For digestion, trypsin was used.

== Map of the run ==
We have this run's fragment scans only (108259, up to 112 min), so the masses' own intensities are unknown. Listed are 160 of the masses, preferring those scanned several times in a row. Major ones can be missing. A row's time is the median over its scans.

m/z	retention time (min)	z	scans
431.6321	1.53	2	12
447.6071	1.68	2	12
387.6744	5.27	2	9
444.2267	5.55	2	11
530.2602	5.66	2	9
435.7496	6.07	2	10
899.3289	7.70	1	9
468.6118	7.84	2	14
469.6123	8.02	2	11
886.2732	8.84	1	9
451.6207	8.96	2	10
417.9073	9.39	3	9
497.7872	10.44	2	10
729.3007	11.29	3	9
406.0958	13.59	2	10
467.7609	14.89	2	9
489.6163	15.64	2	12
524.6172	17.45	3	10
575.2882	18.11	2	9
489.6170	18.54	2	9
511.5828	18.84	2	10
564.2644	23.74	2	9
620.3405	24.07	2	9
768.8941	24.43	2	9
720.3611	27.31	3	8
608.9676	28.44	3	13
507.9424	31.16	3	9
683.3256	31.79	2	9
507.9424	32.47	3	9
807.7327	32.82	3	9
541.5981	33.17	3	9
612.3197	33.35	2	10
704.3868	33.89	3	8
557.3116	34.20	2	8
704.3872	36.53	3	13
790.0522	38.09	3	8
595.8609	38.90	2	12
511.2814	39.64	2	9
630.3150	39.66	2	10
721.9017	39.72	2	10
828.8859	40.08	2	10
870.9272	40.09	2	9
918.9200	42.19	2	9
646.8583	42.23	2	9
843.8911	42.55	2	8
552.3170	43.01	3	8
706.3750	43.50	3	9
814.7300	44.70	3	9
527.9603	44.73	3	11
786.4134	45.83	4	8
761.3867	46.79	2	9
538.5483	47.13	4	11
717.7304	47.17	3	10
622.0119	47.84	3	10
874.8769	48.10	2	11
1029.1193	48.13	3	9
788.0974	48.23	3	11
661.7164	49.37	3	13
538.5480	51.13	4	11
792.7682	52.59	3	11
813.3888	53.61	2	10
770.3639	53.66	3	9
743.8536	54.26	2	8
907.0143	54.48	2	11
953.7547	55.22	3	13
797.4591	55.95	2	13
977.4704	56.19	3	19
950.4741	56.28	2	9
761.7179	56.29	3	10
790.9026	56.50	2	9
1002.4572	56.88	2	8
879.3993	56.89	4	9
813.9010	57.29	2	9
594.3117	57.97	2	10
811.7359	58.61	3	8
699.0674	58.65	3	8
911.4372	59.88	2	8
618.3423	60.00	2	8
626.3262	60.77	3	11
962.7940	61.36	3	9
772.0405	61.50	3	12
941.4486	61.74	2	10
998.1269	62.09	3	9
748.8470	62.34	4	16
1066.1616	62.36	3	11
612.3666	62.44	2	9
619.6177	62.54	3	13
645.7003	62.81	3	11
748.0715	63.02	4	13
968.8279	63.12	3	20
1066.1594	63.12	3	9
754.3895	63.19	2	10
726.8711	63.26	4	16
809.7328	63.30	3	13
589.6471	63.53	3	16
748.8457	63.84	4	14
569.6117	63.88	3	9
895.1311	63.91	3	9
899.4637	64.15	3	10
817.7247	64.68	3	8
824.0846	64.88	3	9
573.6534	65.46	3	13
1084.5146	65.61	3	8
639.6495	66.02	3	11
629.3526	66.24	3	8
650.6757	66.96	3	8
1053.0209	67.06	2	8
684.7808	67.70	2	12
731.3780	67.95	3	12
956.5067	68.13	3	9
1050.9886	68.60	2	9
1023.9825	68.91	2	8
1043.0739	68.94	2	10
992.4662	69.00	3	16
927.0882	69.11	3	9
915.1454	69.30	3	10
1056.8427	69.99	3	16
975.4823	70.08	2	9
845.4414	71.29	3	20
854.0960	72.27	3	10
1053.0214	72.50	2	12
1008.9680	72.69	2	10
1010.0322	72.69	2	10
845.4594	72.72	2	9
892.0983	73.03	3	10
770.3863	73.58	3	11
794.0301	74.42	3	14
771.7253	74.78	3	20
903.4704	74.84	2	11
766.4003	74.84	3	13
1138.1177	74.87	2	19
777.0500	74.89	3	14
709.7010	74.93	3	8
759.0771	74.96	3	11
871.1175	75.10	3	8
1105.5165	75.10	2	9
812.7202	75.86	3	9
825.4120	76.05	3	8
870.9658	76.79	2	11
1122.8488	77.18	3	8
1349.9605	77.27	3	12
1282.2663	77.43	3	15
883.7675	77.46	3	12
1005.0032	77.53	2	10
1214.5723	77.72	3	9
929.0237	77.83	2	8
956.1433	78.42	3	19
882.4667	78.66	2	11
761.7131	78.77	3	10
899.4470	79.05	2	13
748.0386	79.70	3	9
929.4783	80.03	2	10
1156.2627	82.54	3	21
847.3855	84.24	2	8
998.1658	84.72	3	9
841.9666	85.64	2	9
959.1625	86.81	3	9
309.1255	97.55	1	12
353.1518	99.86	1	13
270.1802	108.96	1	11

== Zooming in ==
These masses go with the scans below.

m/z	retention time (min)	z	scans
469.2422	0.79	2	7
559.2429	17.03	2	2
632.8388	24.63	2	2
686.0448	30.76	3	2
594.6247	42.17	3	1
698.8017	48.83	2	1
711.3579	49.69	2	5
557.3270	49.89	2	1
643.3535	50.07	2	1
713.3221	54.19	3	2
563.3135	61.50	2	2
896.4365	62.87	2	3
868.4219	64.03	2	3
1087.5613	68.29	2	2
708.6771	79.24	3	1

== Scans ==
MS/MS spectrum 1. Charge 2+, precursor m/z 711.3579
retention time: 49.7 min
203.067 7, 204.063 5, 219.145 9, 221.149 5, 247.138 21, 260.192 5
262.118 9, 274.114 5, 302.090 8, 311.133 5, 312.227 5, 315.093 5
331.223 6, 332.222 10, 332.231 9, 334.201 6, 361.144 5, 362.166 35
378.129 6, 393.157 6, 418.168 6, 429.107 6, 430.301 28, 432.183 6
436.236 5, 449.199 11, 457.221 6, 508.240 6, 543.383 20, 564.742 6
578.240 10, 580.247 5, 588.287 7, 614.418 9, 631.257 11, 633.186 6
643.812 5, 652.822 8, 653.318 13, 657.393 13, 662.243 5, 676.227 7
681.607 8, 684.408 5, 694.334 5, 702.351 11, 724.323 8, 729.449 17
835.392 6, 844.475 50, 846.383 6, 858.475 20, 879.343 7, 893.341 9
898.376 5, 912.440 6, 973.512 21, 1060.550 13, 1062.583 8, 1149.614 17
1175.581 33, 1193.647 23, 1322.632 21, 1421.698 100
Match: VFDSEDDAIVAIK, probability 99%
Matched peaks: 219.145 = a2 | 247.138 = b2 | 260.192 = y2 | 362.166 = b3 | 430.301 = y4 | 449.199 = b4 | 543.383 = y5 | 578.240 = b5 | 588.287 = y11++ | 614.418 = y6 | 652.822 = y12-H2O++ | 653.318 = y12-NH3++ | 702.351 = parent-H2O++ | 729.449 = y7 | 844.475 = y8 | 879.343 = b8 | 973.512 = y9 | 1060.550 = y10 | 1175.581 = y11 | 1322.632 = y12 | 1421.698 = parent

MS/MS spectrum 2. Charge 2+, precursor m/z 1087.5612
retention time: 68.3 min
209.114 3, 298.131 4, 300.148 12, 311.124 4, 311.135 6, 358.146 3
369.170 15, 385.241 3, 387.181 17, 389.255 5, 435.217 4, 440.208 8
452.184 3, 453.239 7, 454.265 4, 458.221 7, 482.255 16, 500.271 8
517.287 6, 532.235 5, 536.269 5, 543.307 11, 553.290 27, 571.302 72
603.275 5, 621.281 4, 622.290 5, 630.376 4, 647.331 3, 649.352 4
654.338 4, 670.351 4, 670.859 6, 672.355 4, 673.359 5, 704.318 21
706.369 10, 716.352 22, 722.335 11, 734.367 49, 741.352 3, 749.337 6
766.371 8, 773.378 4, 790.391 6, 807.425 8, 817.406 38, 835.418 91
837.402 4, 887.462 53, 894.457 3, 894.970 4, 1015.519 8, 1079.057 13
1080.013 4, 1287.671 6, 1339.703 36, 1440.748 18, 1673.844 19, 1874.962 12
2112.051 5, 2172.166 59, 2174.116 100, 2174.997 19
Match: DALSLAYTPGVAQPC[+57.0215]LEIQK, probability 90%
Matched peaks: 369.170 = b4-H2O | 385.241 = ALSL internal | 387.181 = b4 | 482.255 = b5-H2O | 500.271 = b5 | 543.307 = a6 | 553.290 = b6-H2O | 571.302 = b6 | 630.376 = y5 | 670.351 = y12++ | 706.369 = a7 | 716.352 = b7-H2O | 734.367 = b7 | 741.352 = PC[+57.0215]LEIQ internal | 773.378 = y6-NH3 | 807.425 = a8 | 817.406 = b8-H2O | 835.418 = b8 | 887.462 = y7 | 894.457 = y16++ | 1015.519 = y8 | 1079.057 = parent-NH3++ | 1287.671 = b13 | 1339.703 = y12 | 1440.748 = y13 | 1874.962 = y17 | 2174.116 = parent

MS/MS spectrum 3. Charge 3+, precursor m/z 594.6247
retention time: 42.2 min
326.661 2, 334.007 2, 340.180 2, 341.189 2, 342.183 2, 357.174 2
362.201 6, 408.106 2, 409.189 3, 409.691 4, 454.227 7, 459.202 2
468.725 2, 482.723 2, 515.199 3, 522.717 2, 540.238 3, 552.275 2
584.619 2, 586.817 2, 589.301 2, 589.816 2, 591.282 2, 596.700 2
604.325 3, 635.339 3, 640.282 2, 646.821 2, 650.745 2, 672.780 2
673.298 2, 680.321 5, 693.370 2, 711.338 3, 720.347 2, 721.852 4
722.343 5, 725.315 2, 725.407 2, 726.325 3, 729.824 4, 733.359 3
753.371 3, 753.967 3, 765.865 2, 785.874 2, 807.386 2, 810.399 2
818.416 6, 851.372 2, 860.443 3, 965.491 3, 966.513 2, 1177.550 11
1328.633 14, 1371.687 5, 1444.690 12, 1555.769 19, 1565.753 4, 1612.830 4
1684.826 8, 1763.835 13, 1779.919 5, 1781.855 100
Match: PEINPEHFDVIESQK, probability 99%
Matched peaks: 340.180 = b3 | 357.174 = EIN internal | 362.201 = y3 | 409.189 = b7++ | 454.227 = b4 | 482.723 = b8++ | 540.238 = b9++ | 604.325 = y5 | 680.321 = b6 | 721.852 = y12++ | 818.416 = y7 | 965.491 = y8 | 1328.633 = y11 | 1555.769 = y13 | 1684.826 = y14 | 1781.855 = parent

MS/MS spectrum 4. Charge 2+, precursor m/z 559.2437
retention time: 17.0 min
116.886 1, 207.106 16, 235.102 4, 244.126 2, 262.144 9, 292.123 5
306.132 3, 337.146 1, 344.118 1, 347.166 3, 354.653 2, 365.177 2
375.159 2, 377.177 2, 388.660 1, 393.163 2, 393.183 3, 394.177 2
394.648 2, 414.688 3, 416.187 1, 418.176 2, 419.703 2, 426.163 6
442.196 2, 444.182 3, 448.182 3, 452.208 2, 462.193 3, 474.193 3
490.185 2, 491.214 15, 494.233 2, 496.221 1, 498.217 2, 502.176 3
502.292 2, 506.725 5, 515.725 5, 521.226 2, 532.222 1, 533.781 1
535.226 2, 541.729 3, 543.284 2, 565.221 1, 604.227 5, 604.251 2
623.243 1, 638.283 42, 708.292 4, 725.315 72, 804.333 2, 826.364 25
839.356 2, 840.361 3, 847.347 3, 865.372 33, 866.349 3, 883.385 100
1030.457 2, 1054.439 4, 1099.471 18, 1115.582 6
Match: SFGTSFNDSR, probability 99%
Matched peaks: 235.102 = b2 | 262.144 = y2 | 292.123 = b3 | 354.653 = y6-NH3++ | 365.177 = a4 | 375.159 = b4-H2O | 377.177 = y3 | 393.183 = b4 | 442.196 = y8++ | 462.193 = b5-H2O | 474.193 = y4-NH3 | 491.214 = y4 | 506.725 = y9-H2O++ | 515.725 = y9++ | 638.283 = y5 | 708.292 = y6-NH3 | 725.315 = y6 | 826.364 = y7 | 865.372 = y8-H2O | 866.349 = y8-NH3 | 883.385 = y8 | 1030.457 = y9

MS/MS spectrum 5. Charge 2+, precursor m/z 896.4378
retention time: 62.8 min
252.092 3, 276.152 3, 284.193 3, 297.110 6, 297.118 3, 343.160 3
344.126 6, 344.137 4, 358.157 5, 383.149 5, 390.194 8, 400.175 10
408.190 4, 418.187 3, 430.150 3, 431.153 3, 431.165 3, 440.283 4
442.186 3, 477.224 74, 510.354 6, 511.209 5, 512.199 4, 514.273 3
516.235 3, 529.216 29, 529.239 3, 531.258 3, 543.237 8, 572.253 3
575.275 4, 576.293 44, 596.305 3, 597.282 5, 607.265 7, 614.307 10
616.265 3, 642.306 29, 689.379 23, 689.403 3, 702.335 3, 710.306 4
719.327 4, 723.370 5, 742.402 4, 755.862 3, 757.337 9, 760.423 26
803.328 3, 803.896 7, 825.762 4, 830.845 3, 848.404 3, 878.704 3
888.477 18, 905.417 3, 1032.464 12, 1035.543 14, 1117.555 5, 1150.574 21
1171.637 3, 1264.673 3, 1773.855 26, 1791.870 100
Match: GQVDEIDFQALVSNEK, probability 99%
Matched peaks: 276.152 = y2 | 284.193 = ALV internal | 343.160 = QVD internal | 358.157 = DEI internal | 383.149 = b4-NH3 | 390.194 = y3 | 400.175 = b4 | 477.224 = y4 | 511.209 = b5-H2O | 512.199 = b5-NH3 | 529.216 = b5 | 576.293 = y5 | 614.307 = a6 | 642.306 = b6 | 689.379 = y6 | 742.402 = y7-H2O | 757.337 = b7 | 760.423 = y7 | 803.896 = y14++ | 888.477 = y8 | 1032.464 = b9 | 1035.543 = y9 | 1150.574 = y10 | 1791.870 = parent

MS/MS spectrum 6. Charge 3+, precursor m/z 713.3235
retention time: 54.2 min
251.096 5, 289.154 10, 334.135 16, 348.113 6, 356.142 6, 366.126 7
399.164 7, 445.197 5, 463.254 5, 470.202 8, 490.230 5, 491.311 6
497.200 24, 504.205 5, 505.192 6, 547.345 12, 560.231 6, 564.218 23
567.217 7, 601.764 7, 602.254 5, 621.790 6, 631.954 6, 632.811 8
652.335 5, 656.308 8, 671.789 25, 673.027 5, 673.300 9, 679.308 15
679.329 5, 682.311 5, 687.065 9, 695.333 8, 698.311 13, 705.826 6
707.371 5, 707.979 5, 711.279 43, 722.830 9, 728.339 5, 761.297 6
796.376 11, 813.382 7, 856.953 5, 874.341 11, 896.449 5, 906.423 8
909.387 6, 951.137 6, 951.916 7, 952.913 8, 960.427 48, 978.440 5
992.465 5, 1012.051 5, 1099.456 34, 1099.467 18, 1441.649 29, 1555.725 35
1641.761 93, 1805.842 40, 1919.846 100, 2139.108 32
Match: AFDYSLVKDPQYFC[+57.0215]DNR, probability 99%
Matched peaks: 334.135 = b3 | 356.142 = y5++ | 366.126 = DYS internal | 463.254 = YSLV internal | 497.200 = b4 | 504.205 = DPQY internal | 564.218 = y4 | 632.811 = b11++ | 671.789 = y10++ | 679.308 = b6-H2O | 705.826 = b12-NH3++ | 711.279 = y5 | 796.376 = b7 | 874.341 = y6 | 951.916 = y15-NH3++ | 960.427 = y15++ | 1099.467 = y8 | 1441.649 = y11 | 1641.761 = y13 | 1919.846 = y15

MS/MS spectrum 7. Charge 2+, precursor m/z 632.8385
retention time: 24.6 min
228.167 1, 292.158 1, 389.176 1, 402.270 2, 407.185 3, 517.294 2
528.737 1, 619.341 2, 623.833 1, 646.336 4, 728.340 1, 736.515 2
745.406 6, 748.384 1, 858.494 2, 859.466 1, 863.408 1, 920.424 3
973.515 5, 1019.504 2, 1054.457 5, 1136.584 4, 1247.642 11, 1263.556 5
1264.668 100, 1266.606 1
Match: KYDLVEDGVVK, probability 99%
Matched peaks: 389.176 = b3-H2O | 402.270 = y4 | 407.185 = b3 | 517.294 = y5 | 619.341 = b5 | 623.833 = parent-H2O++ | 646.336 = y6 | 745.406 = y7 | 748.384 = b6 | 858.494 = y8 | 863.408 = b7 | 920.424 = b8 | 973.515 = y9 | 1019.504 = b9 | 1136.584 = y10 | 1264.668 = parent

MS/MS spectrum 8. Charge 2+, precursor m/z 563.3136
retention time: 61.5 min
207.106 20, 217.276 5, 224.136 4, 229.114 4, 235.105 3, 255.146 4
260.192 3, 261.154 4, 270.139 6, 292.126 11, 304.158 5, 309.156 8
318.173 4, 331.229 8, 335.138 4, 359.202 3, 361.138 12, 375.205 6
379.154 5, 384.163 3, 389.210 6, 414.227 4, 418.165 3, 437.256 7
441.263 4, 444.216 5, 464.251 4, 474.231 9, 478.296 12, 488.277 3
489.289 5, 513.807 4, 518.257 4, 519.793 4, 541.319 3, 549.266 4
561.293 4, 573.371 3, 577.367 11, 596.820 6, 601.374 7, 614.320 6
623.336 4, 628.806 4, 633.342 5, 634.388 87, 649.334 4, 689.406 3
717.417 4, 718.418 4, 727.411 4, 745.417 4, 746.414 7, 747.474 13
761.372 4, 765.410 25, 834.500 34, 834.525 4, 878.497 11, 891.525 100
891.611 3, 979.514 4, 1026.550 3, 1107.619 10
Match: SFGSIGVFAIK, probability 99%
Matched peaks: 235.105 = b2 | 260.192 = y2 | 292.126 = b3 | 331.229 = y3 | 379.154 = b4 | 437.256 = y9-H2O++ | 474.231 = b5-H2O | 478.296 = y4 | 519.793 = y10++ | 549.266 = b6 | 577.367 = y5 | 634.388 = y6 | 747.474 = y7 | 834.500 = y8 | 891.525 = y9 | 979.514 = b10

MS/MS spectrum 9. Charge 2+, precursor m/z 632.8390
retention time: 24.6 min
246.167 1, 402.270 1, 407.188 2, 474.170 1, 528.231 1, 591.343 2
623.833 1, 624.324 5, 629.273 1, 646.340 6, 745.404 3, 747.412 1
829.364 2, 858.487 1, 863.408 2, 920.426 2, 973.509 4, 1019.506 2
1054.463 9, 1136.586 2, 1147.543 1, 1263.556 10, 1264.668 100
Same precursor as scan 7 and at about the same time. The peaks in common include scan 7's b8, b9, y4, y6, y7, y8, y9 and y10.
Match: KYDLVEDGVVK, probability 99%
Matched peaks: 402.270 = y4 | 407.188 = b3 | 623.833 = parent-H2O++ | 624.324 = parent-NH3++ | 646.340 = y6 | 745.404 = y7 | 858.487 = y8 | 863.408 = b7 | 920.426 = b8 | 973.509 = y9 | 1019.506 = b9 | 1136.586 = y10 | 1264.668 = parent

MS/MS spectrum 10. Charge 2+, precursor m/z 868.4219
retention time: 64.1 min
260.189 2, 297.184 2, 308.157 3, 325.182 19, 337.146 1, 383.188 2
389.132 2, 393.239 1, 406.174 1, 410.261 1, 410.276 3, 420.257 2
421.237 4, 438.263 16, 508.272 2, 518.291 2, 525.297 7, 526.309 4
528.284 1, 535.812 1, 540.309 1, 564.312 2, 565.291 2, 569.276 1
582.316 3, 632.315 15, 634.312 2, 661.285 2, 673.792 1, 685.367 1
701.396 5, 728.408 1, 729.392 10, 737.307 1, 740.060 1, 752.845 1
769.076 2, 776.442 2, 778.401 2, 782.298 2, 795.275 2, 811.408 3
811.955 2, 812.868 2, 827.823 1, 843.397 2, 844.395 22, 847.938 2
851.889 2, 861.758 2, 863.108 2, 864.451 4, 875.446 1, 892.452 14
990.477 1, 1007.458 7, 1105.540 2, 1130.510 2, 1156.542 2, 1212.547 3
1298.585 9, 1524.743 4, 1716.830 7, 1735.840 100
Match: NPILSGFYPDPSIC[+57.0215]R, probability 99%
Matched peaks: 308.157 = b3-NH3 | 325.182 = b3 | 410.276 = a4 | 420.257 = b4-H2O | 421.237 = b4-NH3 | 438.263 = b4 | 508.272 = b5-NH3 | 525.297 = b5 | 564.312 = b6-H2O | 565.291 = b6-NH3 | 582.316 = b6 | 632.315 = y5 | 701.396 = a7 | 729.392 = b7 | 811.408 = y14++ | 844.395 = y7 | 864.451 = a8 | 875.446 = b8-NH3 | 892.452 = b8 | 1007.458 = y8 | 1298.585 = y11 | 1524.743 = y13 | 1735.840 = parent

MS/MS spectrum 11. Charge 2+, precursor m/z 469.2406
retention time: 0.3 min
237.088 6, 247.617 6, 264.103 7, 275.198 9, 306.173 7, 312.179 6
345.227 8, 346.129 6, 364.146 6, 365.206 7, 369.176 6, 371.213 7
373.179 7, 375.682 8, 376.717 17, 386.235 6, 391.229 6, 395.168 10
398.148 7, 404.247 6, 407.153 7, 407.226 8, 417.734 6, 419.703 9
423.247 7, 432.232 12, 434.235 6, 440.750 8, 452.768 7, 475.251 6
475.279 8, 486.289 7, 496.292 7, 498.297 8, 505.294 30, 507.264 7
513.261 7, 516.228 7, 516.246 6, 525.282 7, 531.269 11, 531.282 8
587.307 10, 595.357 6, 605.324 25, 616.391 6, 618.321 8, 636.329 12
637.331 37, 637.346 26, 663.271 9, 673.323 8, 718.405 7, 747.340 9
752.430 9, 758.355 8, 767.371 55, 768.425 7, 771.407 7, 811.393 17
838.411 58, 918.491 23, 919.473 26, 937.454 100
Match: VAMMTEKK, probability 99%
Matched peaks: 375.682 = y6-NH3++ | 386.235 = y3-H2O | 404.247 = y3 | 419.703 = y7++ | 505.294 = y4 | 516.228 = b5-H2O | 618.321 = y5-H2O | 636.329 = y5 | 663.271 = b6 | 767.371 = y6 | 838.411 = y7

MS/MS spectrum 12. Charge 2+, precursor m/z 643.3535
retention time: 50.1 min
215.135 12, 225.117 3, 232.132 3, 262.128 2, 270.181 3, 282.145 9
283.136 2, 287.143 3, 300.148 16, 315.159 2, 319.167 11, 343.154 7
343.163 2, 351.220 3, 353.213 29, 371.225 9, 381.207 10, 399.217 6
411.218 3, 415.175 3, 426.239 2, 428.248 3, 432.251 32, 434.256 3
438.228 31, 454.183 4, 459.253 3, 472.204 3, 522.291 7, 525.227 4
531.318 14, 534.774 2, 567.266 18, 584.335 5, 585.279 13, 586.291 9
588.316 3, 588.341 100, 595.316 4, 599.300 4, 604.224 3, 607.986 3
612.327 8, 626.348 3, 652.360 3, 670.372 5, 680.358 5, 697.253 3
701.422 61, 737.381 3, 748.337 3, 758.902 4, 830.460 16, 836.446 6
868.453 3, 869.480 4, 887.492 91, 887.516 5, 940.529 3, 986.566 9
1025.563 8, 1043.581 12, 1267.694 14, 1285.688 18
Match: EIGVGEIGVISGR, probability 99%
Matched peaks: 215.135 = a2 | 225.117 = b2-H2O | 282.145 = b3-H2O | 300.148 = b3 | 319.167 = y3 | 351.220 = y7++ | 371.225 = a4 | 381.207 = b4-H2O | 399.217 = b4 | 432.251 = y4 | 438.228 = b5-H2O | 522.291 = y11++ | 531.318 = y5 | 567.266 = b6-H2O | 585.279 = b6 | 588.341 = y6 | 680.358 = b7-H2O | 701.422 = y7 | 737.381 = b8-H2O | 830.460 = y8 | 836.446 = b9-H2O | 869.480 = y9-H2O | 887.492 = y9 | 986.566 = y10 | 1025.563 = y11-H2O | 1043.581 = y11 | 1285.688 = parent

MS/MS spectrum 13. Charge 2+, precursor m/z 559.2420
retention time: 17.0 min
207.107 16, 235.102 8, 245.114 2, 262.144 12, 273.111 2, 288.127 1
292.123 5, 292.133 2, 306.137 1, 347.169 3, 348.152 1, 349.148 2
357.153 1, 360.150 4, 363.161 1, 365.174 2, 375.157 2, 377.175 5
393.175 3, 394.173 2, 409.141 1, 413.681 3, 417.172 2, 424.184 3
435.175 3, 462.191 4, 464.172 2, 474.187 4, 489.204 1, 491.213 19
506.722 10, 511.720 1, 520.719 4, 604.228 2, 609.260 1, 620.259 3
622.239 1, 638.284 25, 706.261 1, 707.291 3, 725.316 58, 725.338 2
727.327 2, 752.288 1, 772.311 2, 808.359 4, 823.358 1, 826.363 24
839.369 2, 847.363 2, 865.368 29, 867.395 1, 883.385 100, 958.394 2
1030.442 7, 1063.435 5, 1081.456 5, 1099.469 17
The same precursor as scan 4 and at about the same time. Shared peaks include scan 4's b4, y3, y4, y5, y6, y7, y8 and y9.
Match: SFGTSFNDSR, probability 99%
Matched peaks: 235.102 = b2 | 292.123 = b3 | 349.148 = SFN internal | 360.150 = y3-NH3 | 363.161 = y6++ | 377.175 = y3 | 393.175 = b4 | 413.681 = y7++ | 462.191 = b5-H2O | 464.172 = SFND internal | 474.187 = y4-NH3 | 491.213 = y4 | 506.722 = y9-H2O++ | 609.260 = b6-H2O | 638.284 = y5 | 725.316 = y6 | 808.359 = y7-H2O | 826.363 = y7 | 865.368 = y8-H2O | 883.385 = y8 | 1030.442 = y9

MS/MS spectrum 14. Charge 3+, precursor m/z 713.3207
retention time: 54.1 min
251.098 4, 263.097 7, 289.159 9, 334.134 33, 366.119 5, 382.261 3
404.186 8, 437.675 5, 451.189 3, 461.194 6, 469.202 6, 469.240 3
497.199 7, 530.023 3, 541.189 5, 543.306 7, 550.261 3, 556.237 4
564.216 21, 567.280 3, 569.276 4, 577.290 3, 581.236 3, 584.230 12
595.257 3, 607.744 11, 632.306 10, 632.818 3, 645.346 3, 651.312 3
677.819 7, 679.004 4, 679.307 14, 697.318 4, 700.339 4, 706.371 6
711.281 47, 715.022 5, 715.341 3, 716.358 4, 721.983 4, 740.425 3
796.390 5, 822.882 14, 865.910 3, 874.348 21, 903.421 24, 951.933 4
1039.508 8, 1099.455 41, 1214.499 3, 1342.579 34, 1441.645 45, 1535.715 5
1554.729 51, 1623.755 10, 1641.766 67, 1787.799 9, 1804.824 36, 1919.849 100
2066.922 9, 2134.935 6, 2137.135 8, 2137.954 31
The same precursor as scan 6 and at about the same time. The peaks in common include scan 6's b11++, y4, y5, y6, y8, y11, y13 and y15.
Match: AFDYSLVKDPQYFC[+57.0215]DNR, probability 99%
Matched peaks: 289.159 = y2 | 334.134 = b3 | 404.186 = y3 | 437.675 = y6++ | 469.202 = a4 | 469.240 = KDPQ internal | 497.199 = b4 | 556.237 = a5 | 564.216 = y4 | 584.230 = b5 | 607.744 = y9++ | 632.818 = b11++ | 679.307 = b6-H2O | 697.318 = b6 | 711.281 = y5 | 796.390 = b7 | 874.348 = y6 | 1039.508 = b9 | 1099.455 = y8 | 1214.499 = y9 | 1342.579 = y10 | 1441.645 = y11 | 1554.729 = y12 | 1623.755 = y13-H2O | 1641.766 = y13 | 1787.799 = y14-NH3 | 1804.824 = y14 | 1919.849 = y15 | 2066.922 = y16 | 2137.954 = parent

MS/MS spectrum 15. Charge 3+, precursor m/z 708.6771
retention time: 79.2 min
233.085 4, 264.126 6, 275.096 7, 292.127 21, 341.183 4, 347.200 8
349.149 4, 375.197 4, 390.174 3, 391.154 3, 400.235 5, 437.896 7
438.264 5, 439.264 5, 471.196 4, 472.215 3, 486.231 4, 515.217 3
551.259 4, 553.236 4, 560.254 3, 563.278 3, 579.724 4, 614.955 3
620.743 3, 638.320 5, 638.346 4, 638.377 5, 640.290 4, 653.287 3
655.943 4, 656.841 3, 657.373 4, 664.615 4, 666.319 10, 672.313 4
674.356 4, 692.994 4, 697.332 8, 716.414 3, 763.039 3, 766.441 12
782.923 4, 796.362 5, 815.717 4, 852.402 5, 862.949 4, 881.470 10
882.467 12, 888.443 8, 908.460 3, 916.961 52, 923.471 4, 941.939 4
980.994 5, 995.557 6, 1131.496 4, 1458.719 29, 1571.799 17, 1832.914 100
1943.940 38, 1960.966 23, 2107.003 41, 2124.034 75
Match: YQGGFIWDYIDQSIYKK, probability 99%
Matched peaks: 275.096 = b2-NH3 | 292.127 = b2 | 349.149 = b3 | 375.197 = GGFI internal | 390.174 = QGGF internal | 438.264 = y3 | 553.236 = b5 | 638.377 = y5 | 666.319 = b6 | 766.441 = y6 | 852.402 = b7 | 881.470 = y7 | 888.443 = y14++ | 908.460 = y15-NH3++ | 916.961 = y15++ | 980.994 = y16++ | 1458.719 = y11 | 1571.799 = y12 | 1832.914 = y15 | 1943.940 = y16-NH3 | 1960.966 = y16 | 2124.034 = parent

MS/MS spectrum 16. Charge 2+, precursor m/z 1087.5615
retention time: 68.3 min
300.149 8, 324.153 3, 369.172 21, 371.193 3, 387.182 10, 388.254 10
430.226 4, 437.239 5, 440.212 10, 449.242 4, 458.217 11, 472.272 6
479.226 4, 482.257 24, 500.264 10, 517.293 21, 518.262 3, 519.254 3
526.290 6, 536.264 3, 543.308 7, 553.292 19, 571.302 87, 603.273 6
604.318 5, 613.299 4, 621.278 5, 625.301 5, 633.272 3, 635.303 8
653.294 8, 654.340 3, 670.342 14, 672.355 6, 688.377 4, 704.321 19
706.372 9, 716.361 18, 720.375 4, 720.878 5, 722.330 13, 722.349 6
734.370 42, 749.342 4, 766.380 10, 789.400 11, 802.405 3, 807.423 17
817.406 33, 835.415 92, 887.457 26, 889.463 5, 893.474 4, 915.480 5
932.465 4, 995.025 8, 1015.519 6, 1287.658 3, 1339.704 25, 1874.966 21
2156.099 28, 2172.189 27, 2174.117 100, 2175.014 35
The same precursor as scan 2 and at about the same time. Shared peaks include scan 2's b7, b8, b13, y7, y8, y12, y12++ and y17.
Match: DALSLAYTPGVAQPC[+57.0215]LEIQK, probability 99%
Matched peaks: 300.149 = b3 | 369.172 = b4-H2O | 371.193 = EIQ internal | 387.182 = b4 | 388.254 = y3 | 472.272 = a5 | 482.257 = b5-H2O | 500.264 = b5 | 517.293 = y4 | 543.308 = a6 | 553.292 = b6-H2O | 571.302 = b6 | 613.299 = PC[+57.0215]LEI internal | 670.342 = y12++ | 706.372 = a7 | 716.361 = b7-H2O | 720.878 = y13++ | 734.370 = b7 | 802.405 = y14++ | 807.423 = a8 | 817.406 = b8-H2O | 835.415 = b8 | 887.457 = y7 | 932.465 = b9 | 1015.519 = y8 | 1287.658 = b13 | 1339.704 = y12 | 1874.966 = y17 | 2174.117 = parent

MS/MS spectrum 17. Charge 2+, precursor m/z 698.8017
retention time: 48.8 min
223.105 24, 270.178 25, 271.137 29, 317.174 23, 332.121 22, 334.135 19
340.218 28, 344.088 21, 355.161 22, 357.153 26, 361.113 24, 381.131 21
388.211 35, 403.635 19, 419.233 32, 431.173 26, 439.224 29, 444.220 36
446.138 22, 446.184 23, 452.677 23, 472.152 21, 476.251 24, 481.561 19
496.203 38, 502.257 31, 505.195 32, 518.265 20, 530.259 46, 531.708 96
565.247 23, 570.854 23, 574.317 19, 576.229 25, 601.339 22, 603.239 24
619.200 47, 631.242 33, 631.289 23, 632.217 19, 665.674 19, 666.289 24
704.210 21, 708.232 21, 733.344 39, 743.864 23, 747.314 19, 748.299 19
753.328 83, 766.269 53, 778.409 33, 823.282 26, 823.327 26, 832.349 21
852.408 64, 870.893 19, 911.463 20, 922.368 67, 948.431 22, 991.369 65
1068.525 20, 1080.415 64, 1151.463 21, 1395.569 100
Match: AC[+57.0215]EEEFGVSAAAGV, probability 99%
Matched peaks: 271.137 = AAAG internal | 361.113 = b3 | 472.152 = b4-H2O | 574.317 = y7 | 619.200 = b5 | 766.269 = b6 | 778.409 = y9 | 823.282 = b7 | 922.368 = b8 | 991.369 = b9-H2O | 1080.415 = b10 | 1151.463 = b11

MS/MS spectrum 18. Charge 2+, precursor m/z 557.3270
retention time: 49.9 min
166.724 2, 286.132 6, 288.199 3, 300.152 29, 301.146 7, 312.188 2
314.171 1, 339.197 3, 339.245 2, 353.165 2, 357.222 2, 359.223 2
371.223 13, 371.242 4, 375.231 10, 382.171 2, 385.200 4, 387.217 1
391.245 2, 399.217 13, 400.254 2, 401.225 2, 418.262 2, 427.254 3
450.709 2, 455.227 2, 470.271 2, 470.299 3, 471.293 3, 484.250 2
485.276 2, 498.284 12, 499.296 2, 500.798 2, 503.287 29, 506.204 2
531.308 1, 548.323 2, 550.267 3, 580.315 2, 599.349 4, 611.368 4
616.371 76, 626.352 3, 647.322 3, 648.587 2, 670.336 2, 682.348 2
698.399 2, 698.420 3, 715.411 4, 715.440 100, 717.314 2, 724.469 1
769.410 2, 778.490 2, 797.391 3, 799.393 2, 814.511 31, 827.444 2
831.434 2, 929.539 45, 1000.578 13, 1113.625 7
Match: LADVVLQSLR, probability 99%
Matched peaks: 288.199 = y2 | 300.152 = b3 | 357.222 = y3-H2O | 371.223 = a4 | 375.231 = y3 | 399.217 = b4 | 485.276 = y4-H2O | 498.284 = b5 | 500.798 = y9++ | 503.287 = y4 | 548.323 = parent-H2O++ | 599.349 = y5-NH3 | 611.368 = b6 | 616.371 = y5 | 698.420 = y6-NH3 | 715.440 = y6 | 814.511 = y7 | 929.539 = y8 | 1000.578 = y9

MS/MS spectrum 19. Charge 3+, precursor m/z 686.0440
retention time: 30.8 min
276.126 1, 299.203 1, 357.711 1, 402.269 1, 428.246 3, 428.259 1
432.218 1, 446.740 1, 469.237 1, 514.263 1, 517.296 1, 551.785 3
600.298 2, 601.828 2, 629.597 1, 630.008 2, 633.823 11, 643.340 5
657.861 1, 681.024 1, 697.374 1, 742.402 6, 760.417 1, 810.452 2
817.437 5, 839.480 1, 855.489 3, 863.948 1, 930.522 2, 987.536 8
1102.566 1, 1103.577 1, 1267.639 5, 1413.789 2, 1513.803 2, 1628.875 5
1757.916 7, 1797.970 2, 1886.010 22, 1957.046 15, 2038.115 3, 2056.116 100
Match: VAKENTVIVDGLGDKDAIAK, probability 99%
Matched peaks: 299.203 = b3 | 402.269 = y4 | 428.246 = b4 | 517.296 = y5 | 551.785 = y11++ | 643.340 = b6 | 657.861 = y13++ | 697.374 = b14-H2O++ | 742.402 = b7 | 760.417 = y7 | 817.437 = y8 | 855.489 = b8 | 930.522 = y9 | 987.536 = y10 | 1102.566 = y11 | 1103.577 = y11 isotope | 1413.789 = y14 | 1628.875 = y16 | 1757.916 = y17 | 1886.010 = y18 | 1957.046 = y19 | 2056.116 = parent

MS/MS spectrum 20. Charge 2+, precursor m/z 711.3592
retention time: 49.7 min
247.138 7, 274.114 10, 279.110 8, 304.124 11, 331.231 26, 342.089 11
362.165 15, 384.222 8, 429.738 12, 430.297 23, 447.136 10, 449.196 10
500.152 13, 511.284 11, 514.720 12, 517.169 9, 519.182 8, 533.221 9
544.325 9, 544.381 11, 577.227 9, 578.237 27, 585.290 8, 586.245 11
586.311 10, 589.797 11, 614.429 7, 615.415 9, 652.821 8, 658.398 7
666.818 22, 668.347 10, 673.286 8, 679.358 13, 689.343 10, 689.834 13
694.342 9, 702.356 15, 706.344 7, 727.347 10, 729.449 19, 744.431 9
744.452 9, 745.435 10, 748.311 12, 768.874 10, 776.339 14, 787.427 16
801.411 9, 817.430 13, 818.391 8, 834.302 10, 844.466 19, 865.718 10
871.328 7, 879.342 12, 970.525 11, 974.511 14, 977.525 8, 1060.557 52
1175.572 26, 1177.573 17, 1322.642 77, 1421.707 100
Same precursor as scan 1 and at about the same time. The peaks in common include scan 1's b8, y4, y6, y7, y8, y10, y11 and y12.
Match: VFDSEDDAIVAIK, probability 99%
Matched peaks: 247.138 = b2 | 331.231 = y3 | 362.165 = b3 | 430.297 = y4 | 447.136 = DSED internal | 449.196 = b4 | 578.237 = b5 | 614.429 = y6 | 652.821 = y12-H2O++ | 702.356 = parent-H2O++ | 729.449 = y7 | 844.466 = y8 | 879.342 = b8 | 1060.557 = y10 | 1175.572 = y11 | 1322.642 = y12 | 1421.707 = parent

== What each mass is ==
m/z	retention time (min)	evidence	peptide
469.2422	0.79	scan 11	VAMMTEKK
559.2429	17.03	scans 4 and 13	SFGTSFNDSR
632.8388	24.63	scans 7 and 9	KYDLVEDGVVK
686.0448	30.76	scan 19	VAKENTVIVDGLGDKDAIAK
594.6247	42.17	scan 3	PEINPEHFDVIESQK
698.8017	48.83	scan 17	AC[+57.0215]EEEFGVSAAAGV
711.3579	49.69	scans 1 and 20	VFDSEDDAIVAIK
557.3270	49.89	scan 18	LADVVLQSLR
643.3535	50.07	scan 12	EIGVGEIGVISGR
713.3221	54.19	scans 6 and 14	AFDYSLVKDPQYFC[+57.0215]DNR
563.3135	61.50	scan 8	SFGSIGVFAIK
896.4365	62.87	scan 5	GQVDEIDFQALVSNEK
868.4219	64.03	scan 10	NPILSGFYPDPSIC[+57.0215]R
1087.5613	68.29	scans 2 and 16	DALSLAYTPGVAQPC[+57.0215]LEIQK
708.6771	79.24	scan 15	YQGGFIWDYIDQSIYKK